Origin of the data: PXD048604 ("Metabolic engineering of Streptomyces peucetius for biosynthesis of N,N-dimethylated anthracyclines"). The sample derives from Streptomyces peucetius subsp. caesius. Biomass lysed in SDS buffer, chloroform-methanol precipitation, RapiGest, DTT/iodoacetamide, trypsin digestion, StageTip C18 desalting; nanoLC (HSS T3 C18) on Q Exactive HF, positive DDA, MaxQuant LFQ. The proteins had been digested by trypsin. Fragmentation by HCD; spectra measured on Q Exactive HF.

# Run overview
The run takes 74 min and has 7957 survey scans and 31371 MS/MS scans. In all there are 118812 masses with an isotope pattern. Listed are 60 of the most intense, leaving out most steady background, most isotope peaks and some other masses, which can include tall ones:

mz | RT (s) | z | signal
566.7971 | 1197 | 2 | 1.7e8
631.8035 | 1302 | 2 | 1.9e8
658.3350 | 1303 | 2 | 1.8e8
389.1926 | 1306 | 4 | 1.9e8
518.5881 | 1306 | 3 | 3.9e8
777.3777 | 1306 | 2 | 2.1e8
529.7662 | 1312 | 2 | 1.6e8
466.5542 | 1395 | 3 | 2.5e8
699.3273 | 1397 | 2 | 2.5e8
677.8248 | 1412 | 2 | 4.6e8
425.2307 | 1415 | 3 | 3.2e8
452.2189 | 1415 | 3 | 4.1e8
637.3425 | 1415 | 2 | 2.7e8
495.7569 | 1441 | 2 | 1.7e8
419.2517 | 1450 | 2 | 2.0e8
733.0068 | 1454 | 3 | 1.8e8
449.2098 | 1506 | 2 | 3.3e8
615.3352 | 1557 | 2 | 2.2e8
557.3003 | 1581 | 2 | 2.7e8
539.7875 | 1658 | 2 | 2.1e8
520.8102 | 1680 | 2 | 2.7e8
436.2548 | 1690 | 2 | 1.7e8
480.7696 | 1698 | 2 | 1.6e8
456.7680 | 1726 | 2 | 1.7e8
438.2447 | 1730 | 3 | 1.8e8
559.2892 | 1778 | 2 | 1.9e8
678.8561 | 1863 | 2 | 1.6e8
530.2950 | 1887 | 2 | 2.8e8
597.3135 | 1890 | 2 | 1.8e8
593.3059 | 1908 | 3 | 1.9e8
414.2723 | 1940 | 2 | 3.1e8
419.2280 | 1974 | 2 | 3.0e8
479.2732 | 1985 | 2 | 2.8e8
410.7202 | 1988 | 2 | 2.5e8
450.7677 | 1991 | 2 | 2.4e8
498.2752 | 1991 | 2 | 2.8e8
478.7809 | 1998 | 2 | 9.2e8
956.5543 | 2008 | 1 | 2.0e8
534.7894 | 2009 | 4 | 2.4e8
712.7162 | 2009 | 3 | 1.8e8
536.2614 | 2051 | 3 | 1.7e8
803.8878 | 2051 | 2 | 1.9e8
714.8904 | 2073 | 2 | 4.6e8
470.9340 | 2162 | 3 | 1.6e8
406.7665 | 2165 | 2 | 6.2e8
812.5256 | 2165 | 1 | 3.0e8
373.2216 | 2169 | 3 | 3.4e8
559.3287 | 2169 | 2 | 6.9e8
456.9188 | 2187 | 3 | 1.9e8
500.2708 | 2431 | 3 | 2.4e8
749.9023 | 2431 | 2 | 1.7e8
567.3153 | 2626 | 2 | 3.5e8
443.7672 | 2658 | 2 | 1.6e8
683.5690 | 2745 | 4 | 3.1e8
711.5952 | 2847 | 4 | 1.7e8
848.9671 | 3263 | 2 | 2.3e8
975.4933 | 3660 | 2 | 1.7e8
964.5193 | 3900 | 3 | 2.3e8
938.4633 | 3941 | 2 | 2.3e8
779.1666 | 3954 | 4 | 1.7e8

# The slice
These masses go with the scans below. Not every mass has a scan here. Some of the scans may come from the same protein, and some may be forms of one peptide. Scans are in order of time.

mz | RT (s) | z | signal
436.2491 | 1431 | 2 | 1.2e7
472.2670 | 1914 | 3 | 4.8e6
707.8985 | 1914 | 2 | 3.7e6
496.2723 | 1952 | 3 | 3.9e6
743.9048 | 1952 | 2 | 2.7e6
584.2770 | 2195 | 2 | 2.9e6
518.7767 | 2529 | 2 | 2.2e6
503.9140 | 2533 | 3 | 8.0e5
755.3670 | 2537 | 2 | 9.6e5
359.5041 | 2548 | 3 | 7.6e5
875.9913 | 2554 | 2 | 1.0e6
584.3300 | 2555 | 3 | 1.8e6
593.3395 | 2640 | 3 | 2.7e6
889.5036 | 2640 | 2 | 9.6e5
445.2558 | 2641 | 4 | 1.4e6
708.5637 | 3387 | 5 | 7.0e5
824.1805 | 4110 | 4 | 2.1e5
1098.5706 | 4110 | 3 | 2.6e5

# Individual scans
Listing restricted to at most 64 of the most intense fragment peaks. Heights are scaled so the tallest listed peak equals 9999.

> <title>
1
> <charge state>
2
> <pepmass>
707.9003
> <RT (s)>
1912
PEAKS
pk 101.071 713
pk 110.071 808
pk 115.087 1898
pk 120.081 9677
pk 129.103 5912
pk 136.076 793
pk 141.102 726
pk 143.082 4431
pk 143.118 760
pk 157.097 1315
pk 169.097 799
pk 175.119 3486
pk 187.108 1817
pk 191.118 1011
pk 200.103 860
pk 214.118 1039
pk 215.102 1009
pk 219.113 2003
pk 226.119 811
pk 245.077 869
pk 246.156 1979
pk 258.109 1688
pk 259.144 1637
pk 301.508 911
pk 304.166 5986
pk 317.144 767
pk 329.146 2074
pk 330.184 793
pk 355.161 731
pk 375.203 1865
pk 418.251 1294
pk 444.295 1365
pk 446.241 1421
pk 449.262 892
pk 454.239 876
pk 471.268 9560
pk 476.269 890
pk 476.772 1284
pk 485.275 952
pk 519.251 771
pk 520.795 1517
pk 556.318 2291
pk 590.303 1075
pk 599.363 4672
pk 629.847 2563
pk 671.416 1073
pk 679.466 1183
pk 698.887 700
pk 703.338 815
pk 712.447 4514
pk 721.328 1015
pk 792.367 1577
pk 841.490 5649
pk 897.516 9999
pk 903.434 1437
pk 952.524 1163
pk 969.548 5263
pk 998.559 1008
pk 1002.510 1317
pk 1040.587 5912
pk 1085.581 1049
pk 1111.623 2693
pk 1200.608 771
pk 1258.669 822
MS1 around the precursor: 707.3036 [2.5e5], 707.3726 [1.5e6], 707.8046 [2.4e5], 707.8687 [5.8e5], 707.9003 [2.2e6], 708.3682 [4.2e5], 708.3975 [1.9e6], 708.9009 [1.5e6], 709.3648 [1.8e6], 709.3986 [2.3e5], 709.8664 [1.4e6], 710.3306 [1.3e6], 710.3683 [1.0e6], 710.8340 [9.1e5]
Annotated peaks:
y1+	175.119
y2+	246.156
y4+	471.268
y5+	599.363
y6+	712.447
y7+	841.490
y8+	969.548
y8++	485.275
y9+	1040.587
y9++	520.795
y10+	1111.623
y10++	556.318
y11++	629.847
b2+	157.097
b3+	304.166
b4+	375.203
b5+	446.241
b7+	703.338
y4-NH3+	454.239
y8-NH3+	952.524
y8-H2O++	476.269
a2+	129.103
parent-H2O++	698.887
internal AA-CO	115.087
internal AA	143.082
internal FA-CO	191.118
internal AQ	200.103
internal FA	219.113
internal PQ	226.119
internal QE	258.109
internal AQE	329.146
imm(Q)	101.071
imm(F)	120.081
Suggested sequence: GVFAAQEIKPQAR
Reliability: fairly high

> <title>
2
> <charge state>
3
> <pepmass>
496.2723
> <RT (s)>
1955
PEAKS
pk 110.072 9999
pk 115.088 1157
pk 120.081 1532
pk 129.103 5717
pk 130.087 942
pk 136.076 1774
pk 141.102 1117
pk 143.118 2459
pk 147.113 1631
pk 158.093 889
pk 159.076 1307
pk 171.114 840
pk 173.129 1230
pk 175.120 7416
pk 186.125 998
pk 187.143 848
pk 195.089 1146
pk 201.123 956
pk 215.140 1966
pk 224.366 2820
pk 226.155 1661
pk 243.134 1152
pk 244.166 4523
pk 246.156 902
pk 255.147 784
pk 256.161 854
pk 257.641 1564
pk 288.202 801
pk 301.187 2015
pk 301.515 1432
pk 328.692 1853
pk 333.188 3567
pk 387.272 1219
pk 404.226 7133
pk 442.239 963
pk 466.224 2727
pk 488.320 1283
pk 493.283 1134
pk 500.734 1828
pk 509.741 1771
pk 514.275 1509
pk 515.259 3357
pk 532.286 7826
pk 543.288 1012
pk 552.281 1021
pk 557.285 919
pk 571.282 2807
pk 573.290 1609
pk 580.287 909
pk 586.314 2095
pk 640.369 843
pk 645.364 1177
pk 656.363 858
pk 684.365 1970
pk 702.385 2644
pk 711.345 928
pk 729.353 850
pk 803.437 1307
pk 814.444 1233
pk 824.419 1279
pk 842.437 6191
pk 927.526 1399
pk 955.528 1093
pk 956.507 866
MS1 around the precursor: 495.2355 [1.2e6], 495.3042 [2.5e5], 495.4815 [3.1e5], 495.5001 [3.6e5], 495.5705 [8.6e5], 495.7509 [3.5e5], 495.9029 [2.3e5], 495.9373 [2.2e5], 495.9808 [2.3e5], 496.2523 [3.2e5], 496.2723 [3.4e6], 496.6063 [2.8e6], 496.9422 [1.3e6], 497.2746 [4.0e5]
Annotated peaks:
y1+	175.120
y2+	246.156
y3+	333.188
y4+	404.226
y5+	532.286
y6+	645.364
y7+	702.385
y8+	803.437
b2+	171.114
b4+	442.239
b5+	571.282
b6+	684.365
b8+	842.437
b9+	955.528
y1-NH3+	158.093
y5-H2O+	514.275
y5-NH3+	515.259
y5-H2O++	257.641
b8-H2O+	824.419
a2+	143.118
a5+	543.288
a8+	814.444
a9+	927.526
internal TG	159.076
internal LT-CO	187.143
internal LT	215.140
internal EL	243.134
Suggested sequence: LGRDELTGLQASAR
Reliability: high

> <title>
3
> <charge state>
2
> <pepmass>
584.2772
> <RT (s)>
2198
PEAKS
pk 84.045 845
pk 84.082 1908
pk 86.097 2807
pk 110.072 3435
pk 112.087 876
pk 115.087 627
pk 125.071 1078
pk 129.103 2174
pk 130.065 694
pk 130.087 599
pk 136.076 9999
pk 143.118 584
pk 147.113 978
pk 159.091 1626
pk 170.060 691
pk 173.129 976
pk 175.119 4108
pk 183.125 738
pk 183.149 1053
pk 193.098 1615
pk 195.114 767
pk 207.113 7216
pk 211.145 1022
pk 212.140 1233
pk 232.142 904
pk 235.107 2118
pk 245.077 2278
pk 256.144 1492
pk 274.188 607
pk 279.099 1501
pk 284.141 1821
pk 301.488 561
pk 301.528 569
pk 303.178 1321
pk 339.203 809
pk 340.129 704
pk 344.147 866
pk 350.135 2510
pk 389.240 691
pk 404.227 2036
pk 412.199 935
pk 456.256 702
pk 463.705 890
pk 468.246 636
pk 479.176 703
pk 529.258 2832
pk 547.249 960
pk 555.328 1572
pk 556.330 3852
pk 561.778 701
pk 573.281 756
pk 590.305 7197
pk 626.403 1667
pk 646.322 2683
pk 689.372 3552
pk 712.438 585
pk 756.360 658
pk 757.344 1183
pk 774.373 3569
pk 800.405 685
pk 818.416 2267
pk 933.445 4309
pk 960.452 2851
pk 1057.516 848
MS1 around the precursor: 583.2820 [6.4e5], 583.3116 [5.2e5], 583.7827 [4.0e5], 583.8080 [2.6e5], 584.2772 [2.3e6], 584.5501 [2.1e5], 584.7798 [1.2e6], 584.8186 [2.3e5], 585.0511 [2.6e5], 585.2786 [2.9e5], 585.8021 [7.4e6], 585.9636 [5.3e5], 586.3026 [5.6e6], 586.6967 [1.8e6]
Annotated peaks:
y1+	175.119
y2+	232.142
y3+	303.178
y4+	404.227
y5+	590.305
y6+	689.372
y7+	818.416
y8+	933.445
b2+	235.107
b3+	350.135
b4+	479.176
y5-NH3+	573.281
y7-H2O+	800.405
a2+	207.113
internal DE	245.077
internal YD	279.099
internal DEV	344.147
imm(E-H2O)	84.045
imm(R-NH3)	112.087
imm(Y)	136.076
imm(W)	159.091
Suggested sequence: AYDEVWTAGR
Reliability: high

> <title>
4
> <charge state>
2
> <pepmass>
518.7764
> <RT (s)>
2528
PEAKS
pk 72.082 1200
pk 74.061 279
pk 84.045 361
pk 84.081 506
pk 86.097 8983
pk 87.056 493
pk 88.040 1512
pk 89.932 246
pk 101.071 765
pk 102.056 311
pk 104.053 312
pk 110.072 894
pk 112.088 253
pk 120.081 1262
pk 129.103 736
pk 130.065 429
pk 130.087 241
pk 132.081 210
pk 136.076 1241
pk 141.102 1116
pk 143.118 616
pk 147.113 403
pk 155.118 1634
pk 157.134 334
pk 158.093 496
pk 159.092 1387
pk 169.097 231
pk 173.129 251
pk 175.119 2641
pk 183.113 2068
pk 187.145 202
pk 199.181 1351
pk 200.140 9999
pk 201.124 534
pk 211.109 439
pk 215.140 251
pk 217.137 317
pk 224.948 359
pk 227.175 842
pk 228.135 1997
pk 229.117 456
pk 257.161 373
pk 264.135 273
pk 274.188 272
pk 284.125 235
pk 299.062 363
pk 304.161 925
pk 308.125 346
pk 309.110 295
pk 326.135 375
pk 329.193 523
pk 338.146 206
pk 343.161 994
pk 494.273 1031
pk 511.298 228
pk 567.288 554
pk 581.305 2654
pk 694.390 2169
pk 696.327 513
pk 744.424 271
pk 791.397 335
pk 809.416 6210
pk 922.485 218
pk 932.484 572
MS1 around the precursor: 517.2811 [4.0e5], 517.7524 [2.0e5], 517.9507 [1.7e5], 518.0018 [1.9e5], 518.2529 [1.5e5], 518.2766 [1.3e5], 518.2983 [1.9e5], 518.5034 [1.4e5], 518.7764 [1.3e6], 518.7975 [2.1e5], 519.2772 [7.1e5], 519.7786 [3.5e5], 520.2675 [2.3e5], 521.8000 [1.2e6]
Annotated peaks:
y1+	175.119
y2+	274.188
y4+	494.273
y5+	581.305
y6+	694.390
y7+	809.416
b2+	228.135
b3+	343.161
y1-NH3+	158.093
y2-NH3+	257.161
b2-NH3+	211.109
b3-NH3+	326.135
a1+	87.056
a2+	200.140
internal LS-CO	173.129
internal LS-H2O	183.113
internal LS	201.124
internal ID	229.117
internal SGY	308.125
imm(V)	72.082
imm(L/I)	86.097
imm(D)	88.040
imm(R-NH3)	112.088
imm(Y)	136.076
Suggested sequence: NIDLSGYVR
Reliability: high

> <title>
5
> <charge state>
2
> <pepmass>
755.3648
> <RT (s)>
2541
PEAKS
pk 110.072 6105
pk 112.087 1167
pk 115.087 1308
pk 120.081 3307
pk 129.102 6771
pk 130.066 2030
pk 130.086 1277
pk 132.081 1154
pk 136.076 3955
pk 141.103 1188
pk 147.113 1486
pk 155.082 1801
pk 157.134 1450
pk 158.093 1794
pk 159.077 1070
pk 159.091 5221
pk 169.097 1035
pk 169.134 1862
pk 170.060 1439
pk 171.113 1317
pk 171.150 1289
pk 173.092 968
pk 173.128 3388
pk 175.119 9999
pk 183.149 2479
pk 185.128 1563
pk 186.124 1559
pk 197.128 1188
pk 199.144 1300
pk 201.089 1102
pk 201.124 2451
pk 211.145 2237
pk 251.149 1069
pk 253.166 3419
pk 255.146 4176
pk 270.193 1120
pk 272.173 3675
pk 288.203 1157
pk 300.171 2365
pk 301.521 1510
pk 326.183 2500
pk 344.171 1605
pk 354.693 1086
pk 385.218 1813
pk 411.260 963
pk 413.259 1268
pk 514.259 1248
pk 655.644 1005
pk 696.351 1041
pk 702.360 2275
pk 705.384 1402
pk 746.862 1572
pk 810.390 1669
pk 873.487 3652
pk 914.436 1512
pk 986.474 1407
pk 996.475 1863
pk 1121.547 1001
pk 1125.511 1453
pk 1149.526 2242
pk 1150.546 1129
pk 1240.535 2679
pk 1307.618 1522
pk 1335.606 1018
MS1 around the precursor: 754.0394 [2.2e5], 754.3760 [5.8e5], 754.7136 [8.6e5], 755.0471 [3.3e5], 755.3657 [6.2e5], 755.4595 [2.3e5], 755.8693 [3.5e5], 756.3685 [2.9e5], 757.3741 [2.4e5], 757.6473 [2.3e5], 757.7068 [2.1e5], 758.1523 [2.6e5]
Annotated peaks:
y1+	175.119
y5+	696.351
y6+	810.390
y7+	996.475
y8+	1125.511
y9+	1240.535
b2+	270.193
b3+	385.218
b4+	514.259
b8+	986.474
b9+	1149.526
b10+	1335.606
y1-NH3+	158.093
y2-NH3+	344.171
b2-NH3+	253.166
a10+	1307.618
parent-NH3++	746.862
imm(R-NH3)	112.087
imm(Y)	136.076
imm(W)	159.091
Suggested sequence: LRDEWNTAYWR
Reliability: high

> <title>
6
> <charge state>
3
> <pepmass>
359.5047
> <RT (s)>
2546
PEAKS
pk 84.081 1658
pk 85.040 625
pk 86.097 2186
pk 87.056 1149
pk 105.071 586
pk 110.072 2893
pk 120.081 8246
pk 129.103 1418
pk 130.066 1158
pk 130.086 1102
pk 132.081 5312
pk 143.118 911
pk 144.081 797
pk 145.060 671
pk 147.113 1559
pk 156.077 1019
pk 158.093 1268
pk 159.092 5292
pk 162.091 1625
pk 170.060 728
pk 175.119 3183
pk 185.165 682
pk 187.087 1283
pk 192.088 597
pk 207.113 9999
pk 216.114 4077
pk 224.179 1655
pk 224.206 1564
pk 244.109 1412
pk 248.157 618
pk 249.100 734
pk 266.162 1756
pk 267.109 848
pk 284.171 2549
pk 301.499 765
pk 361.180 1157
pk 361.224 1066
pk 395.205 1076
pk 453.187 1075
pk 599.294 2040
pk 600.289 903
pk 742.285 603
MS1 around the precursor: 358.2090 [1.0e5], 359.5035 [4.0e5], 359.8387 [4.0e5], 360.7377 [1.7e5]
Annotated peaks:
y1+	147.113
y2+	284.171
y3++	207.113
y4+	599.294
y1-H2O+	129.103
y1-NH3+	130.086
y2-H2O+	266.162
y3-H2O+	395.205
internal GW-CO	216.114
internal GW	244.109
internal EH-H2O	249.100
internal EH	267.109
internal WEH	453.187
imm(K-NH3)	84.081
imm(H)	110.072
imm(F)	120.081
imm(W)	159.092
Suggested sequence: SFGWWEHK
Reliability: medium

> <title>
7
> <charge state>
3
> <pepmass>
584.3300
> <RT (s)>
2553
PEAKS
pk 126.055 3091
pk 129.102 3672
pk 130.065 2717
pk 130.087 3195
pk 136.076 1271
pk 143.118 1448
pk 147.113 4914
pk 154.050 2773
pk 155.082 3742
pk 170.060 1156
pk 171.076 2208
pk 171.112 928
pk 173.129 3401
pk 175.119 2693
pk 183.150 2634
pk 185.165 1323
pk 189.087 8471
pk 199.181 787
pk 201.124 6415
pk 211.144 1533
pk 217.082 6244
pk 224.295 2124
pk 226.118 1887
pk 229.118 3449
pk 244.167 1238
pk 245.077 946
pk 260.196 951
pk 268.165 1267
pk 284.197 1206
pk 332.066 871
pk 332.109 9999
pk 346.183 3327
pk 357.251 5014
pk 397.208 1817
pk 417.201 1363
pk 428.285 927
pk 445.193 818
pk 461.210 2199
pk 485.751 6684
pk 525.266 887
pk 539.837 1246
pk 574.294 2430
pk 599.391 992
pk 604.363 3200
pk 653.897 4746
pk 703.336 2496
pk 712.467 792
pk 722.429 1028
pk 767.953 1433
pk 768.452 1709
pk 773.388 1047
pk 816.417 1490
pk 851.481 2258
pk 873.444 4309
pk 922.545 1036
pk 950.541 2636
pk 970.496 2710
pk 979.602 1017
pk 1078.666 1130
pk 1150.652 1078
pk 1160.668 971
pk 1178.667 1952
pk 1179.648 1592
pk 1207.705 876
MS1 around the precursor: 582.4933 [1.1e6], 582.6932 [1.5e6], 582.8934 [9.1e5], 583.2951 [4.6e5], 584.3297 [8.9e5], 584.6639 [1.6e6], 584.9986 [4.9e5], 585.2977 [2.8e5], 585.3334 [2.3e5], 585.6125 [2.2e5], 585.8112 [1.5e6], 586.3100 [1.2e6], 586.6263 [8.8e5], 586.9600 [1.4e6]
Annotated peaks:
y1+	147.113
y2+	260.196
y3+	357.251
y4+	428.285
y9+	979.602
y10+	1078.666
y10++	539.837
y11+	1207.705
y11++	604.363
y12++	653.897
y14++	767.953
b2+	217.082
b3+	332.109
b4+	445.193
y1-H2O+	129.102
y1-NH3+	130.087
a2+	189.087
a4+	417.201
y14++ isotope	768.452
Suggested sequence: SEDIVEVGRPQLAPIK
Reliability: high

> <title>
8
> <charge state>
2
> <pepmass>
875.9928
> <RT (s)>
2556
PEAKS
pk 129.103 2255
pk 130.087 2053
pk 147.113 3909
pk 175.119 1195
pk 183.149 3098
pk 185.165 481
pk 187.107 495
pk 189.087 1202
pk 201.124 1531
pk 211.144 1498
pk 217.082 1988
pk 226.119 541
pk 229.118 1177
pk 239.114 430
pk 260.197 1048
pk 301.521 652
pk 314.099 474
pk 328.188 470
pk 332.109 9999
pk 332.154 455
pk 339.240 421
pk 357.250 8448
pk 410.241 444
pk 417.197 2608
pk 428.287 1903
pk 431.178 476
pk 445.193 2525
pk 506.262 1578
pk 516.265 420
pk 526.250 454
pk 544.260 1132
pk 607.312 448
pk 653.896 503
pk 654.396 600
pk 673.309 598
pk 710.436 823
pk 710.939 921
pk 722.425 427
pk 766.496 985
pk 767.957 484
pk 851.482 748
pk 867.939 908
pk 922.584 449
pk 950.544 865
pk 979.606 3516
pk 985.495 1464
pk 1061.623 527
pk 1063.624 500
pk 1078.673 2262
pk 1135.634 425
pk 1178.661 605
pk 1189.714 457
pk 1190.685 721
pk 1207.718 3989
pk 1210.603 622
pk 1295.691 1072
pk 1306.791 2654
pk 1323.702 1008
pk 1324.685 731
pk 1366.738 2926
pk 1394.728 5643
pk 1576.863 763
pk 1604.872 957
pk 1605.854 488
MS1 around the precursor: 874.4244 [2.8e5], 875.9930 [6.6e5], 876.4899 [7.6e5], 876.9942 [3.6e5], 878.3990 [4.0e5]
The same neutral mass as scan 7, at another charge and at about the same time. Recurring here: scan 7's y2+, y3+, y4+, y9+, y10+, y11+, y12++ and y14++.
Annotated peaks:
y1+	147.113
y2+	260.197
y3+	357.250
y4+	428.287
y8+	922.584
y9+	979.606
y10+	1078.673
y11+	1207.718
y12+	1306.791
y12++	653.896
y13++	710.436
y14++	767.957
b2+	217.082
b3+	332.109
b4+	445.193
b5+	544.260
b6+	673.309
b9+	985.495
b11+	1210.603
b12+	1323.702
b13+	1394.728
b15+	1604.872
y1-H2O+	129.103
y1-NH3+	130.087
y3-H2O+	339.240
y11-H2O+	1189.714
y11-NH3+	1190.685
b3-H2O+	314.099
b5-H2O+	526.250
a2+	189.087
a4+	417.197
a5+	516.265
a12+	1295.691
a13+	1366.738
a15+	1576.863
internal PI-CO	183.149
internal DI-CO	201.124
internal PI	211.144
internal PQ	226.119
internal DI	229.118
internal DIV	328.188
internal PQLA	410.241
y12++ isotope	654.396
y13++ isotope	710.939
Suggested sequence: SEDIVEVGRPQLAPIK
Reliability: high

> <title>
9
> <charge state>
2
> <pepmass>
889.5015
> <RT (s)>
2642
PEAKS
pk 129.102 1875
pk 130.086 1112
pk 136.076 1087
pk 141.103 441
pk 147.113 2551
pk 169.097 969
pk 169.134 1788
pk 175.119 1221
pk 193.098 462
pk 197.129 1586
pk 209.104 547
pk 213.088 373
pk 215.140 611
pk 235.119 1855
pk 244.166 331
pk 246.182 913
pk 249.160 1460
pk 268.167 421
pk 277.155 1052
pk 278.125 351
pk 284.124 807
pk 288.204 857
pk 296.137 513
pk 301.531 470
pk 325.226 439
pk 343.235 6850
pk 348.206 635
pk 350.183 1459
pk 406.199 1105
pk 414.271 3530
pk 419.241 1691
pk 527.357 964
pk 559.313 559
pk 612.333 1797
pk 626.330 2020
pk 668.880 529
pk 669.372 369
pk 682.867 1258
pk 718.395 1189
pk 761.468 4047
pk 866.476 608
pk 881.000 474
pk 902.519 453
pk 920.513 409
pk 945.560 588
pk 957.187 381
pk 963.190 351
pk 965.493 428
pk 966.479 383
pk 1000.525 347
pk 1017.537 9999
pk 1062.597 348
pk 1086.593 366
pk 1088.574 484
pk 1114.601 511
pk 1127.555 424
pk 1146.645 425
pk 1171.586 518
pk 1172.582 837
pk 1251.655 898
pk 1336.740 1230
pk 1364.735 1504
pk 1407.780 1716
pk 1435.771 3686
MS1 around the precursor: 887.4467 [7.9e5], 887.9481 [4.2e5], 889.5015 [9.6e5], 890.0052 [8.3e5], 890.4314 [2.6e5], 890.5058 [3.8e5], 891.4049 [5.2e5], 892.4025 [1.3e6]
Annotated peaks:
y1+	147.113
y2+	246.182
y3+	343.235
y4+	414.271
y5+	527.357
y7+	761.468
y10+	1146.645
b2+	277.155
b3+	406.199
b7+	902.519
b8+	1017.537
b9+	1114.601
b10+	1251.655
b10++	626.330
b11+	1364.735
b11++	682.867
b12+	1435.771
b12++	718.395
y1-H2O+	129.102
y1-NH3+	130.086
y3-H2O+	325.226
b8-NH3+	1000.525
a2+	249.160
a9+	1086.593
a11+	1336.740
a12+	1407.780
parent-NH3++	881.000
internal AP-CO	141.103
internal AP	169.097
internal PV-CO	169.134
internal PV	197.129
internal DP	213.088
internal PH	235.119
internal APV	268.167
internal PHL	348.206
internal PHLA	419.241
imm(Y)	136.076
Suggested sequence: YLELLNRDPHLAPVK
Reliability: high

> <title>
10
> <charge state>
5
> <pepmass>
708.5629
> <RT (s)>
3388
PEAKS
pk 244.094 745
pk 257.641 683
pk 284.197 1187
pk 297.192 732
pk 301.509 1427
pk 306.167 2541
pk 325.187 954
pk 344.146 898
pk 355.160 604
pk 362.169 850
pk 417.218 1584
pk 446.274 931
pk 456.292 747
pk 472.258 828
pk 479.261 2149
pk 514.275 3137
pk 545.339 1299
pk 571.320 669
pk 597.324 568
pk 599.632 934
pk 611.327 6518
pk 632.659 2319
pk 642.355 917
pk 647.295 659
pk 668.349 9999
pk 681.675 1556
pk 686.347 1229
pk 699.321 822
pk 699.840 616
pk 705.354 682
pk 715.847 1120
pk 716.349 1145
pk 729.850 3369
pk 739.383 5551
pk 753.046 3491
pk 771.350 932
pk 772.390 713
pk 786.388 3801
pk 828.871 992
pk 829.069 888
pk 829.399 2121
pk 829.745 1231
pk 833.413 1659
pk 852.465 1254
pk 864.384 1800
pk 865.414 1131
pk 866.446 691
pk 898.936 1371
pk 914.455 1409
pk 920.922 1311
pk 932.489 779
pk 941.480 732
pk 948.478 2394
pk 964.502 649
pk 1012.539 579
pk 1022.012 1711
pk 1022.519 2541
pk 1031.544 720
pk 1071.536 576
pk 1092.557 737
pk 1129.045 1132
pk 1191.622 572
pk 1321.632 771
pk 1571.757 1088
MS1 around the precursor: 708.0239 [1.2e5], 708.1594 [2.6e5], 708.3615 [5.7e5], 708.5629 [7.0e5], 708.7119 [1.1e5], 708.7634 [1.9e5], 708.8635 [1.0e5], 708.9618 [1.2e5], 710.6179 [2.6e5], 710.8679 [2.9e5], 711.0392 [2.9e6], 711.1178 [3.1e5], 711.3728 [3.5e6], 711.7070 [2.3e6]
Annotated peaks:
y5+	417.218
y6+	514.275
y6++	257.641
y7+	611.327
y7++	306.167
y8+	668.349
y9+	739.383
y10+	852.465
b4+	325.187
b13+	1321.632
b14++	729.850
b15+	1571.757
b15++	786.388
b18++	898.936
b18+++	599.632
b19++	948.478
b19+++	632.659
b20++	1022.012
b20+++	681.675
b21++	1071.536
b22++	1129.045
b22+++	753.046
b24+++	829.069
y11-NH3+	964.502
y22-NH3++	1031.544
a4+	297.192
internal DLD	344.146
internal FVD	362.169
internal PGAVF	472.258
internal PGAVFV	571.320
b24+++ isotope	829.399
b20++ isotope	1022.519
Suggested sequence: LGGPHGRPEYEAGHIPGAVFVDLDAELAGPPGAGGR isolated at M+2
Reliability: fairly high

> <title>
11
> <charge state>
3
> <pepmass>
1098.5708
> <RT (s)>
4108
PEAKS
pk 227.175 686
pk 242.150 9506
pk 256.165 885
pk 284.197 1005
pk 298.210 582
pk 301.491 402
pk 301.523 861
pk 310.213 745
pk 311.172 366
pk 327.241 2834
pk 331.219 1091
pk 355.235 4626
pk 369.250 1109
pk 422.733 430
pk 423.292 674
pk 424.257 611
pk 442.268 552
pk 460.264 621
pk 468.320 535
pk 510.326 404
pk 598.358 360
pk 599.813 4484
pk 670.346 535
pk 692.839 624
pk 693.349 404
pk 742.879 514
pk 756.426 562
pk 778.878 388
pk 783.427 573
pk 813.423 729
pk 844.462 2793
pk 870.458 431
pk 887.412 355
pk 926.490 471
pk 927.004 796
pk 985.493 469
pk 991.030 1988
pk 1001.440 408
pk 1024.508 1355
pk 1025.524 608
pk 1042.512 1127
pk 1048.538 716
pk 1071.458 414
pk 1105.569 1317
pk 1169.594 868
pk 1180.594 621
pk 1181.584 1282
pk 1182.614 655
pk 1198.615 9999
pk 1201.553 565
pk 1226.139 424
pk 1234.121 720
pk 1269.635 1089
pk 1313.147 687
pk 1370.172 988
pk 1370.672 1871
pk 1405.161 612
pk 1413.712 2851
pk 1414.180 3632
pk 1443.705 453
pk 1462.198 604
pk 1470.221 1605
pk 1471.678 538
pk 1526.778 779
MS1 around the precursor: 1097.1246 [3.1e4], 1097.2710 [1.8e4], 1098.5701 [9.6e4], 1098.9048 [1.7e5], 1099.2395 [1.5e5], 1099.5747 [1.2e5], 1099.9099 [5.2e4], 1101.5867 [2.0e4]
Annotated peaks:
y2+	331.219
y3+	460.264
y7+	844.462
y7++	422.733
y11++	599.813
y13++	692.839
y16++	813.423
y18++	926.490
y19++	991.030
y20++	1048.538
y22++	1169.594
y23++	1234.121
y24++	1269.635
y25++	1313.147
y26++	1370.172
y27++	1413.712
y28++	1470.221
y29++	1526.778
b3+	242.150
b4+	355.235
b5+	468.320
b8+	756.426
b12+	1198.615
y11-H2O+	1180.594
y27-NH3++	1405.161
b12-NH3+	1181.584
a4+	327.241
internal IL	227.175
internal LAA	256.165
internal AVI	284.197
internal LLA	298.210
internal LLAA	369.250
y26++ isotope	1370.672
Suggested sequence: AAVILSNSAEELDELLAAVADPAADALAEERR
Reliability: high

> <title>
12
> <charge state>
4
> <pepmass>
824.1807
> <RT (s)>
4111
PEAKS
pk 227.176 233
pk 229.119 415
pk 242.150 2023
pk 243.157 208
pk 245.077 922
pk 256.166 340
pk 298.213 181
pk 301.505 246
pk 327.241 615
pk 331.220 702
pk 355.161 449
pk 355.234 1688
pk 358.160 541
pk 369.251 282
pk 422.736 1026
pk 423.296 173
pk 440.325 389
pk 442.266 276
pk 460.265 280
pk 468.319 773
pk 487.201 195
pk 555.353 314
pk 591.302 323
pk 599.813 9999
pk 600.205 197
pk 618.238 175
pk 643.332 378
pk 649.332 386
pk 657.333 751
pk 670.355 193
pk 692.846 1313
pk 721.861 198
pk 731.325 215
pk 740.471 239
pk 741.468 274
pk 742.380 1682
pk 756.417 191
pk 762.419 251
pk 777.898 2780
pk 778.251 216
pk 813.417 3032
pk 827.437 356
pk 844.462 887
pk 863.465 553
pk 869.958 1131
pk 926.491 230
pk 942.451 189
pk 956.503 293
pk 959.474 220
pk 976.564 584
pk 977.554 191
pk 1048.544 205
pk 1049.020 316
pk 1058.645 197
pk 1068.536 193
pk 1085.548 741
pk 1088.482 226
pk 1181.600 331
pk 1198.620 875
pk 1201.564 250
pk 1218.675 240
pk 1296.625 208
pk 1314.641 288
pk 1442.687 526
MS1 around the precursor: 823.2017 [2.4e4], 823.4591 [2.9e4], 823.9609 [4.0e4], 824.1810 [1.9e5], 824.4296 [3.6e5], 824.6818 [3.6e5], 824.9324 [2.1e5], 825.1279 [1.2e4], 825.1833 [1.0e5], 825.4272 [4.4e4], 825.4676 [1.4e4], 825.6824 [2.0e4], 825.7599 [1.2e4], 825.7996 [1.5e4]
Same neutral mass as scan 11, in a different charge state and at about the same time. The peaks in common include scan 11's y3+, y7+, y7++, y11++, y13++, y16++, y18++ and y20++.
Annotated peaks:
y2+	331.220
y3+	460.265
y7+	844.462
y7++	422.736
y11++	599.813
y12++	657.333
y13++	692.846
y14++	742.380
y15++	777.898
y16++	813.417
y17++	869.958
y18++	926.491
y20++	1048.544
b3+	242.150
b4+	355.234
b5+	468.319
b6+	555.353
b8+	756.417
b10+	956.503
b11+	1085.548
b12+	1198.620
b14+	1442.687
y7-NH3+	827.437
y8-NH3+	942.451
y11-NH3++	591.302
b11-NH3+	1068.536
b12-NH3+	1181.600
b13-NH3+	1296.625
a4+	327.241
a5+	440.325
internal IL	227.176
internal LD	229.119
internal DE	245.077
internal LAA	256.166
internal LLA	298.213
internal ADPA	355.161
internal ELD	358.160
internal LLAA	369.251
internal EELD	487.201
Suggested sequence: AAVILSNSAEELDELLAAVADPAADALAEERR
Reliability: high

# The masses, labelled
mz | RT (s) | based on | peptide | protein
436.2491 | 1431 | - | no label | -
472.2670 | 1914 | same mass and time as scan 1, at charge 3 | GVFAAQEIKPQAR | nucS
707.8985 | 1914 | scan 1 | GVFAAQEIKPQAR | nucS
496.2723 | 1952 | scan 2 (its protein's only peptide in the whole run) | LGRDELTGLQASAR | PhzF family phenazine biosynthesis protein (A0ABY6I4Q1) (rests on one peptide)
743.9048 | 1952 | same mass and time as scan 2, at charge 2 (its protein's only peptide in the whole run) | LGRDELTGLQASAR | PhzF family phenazine biosynthesis protein (A0ABY6I4Q1) (rests on one peptide)
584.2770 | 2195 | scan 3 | AYDEVWTAGR | Integral membrane protein (A0ABY6I791)
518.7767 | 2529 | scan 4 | NIDLSGYVR | Integral membrane protein (A0ABY6I791)
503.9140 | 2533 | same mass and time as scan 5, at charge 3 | LRDEWNTAYWR | Integral membrane protein (A0ABY6I791)
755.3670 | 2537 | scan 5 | LRDEWNTAYWR | Integral membrane protein (A0ABY6I791)
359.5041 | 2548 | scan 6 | SFGWWEHK (uncertain) | Integral membrane protein (A0ABY6I791), if the peptide is right
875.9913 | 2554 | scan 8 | SEDIVEVGRPQLAPIK | Integral membrane protein (A0ABY6I791)
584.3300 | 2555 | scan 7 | SEDIVEVGRPQLAPIK | Integral membrane protein (A0ABY6I791)
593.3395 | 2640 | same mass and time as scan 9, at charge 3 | YLELLNRDPHLAPVK | nucS
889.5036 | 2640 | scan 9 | YLELLNRDPHLAPVK | nucS
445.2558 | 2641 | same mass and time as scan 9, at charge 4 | YLELLNRDPHLAPVK | nucS
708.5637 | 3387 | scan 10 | LGGPHGRPEYEAGHIPGAVFVDLDAELAGPPGAGGR isolated at M+2 | -
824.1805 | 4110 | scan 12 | AAVILSNSAEELDELLAAVADPAADALAEERR | Integral membrane protein (A0ABY6I791)
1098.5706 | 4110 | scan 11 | AAVILSNSAEELDELLAAVADPAADALAEERR | Integral membrane protein (A0ABY6I791)

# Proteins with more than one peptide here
- Scans 1 and 9: 2 peptides of Endonuclease NucS (nucS, A0ABY6IBR6). These scans cover residues 164-191 of its 220 residues.
- Scans 3, 4, 5, 7, 8, 11 and 12: 5 peptides of Integral membrane protein (OGH68_11785, A0ABY6I791). These scans cover residues 136-144, 341-350, 365-380, 528-538 and 605-636 of its 692 residues. Scan 6 may belong here too.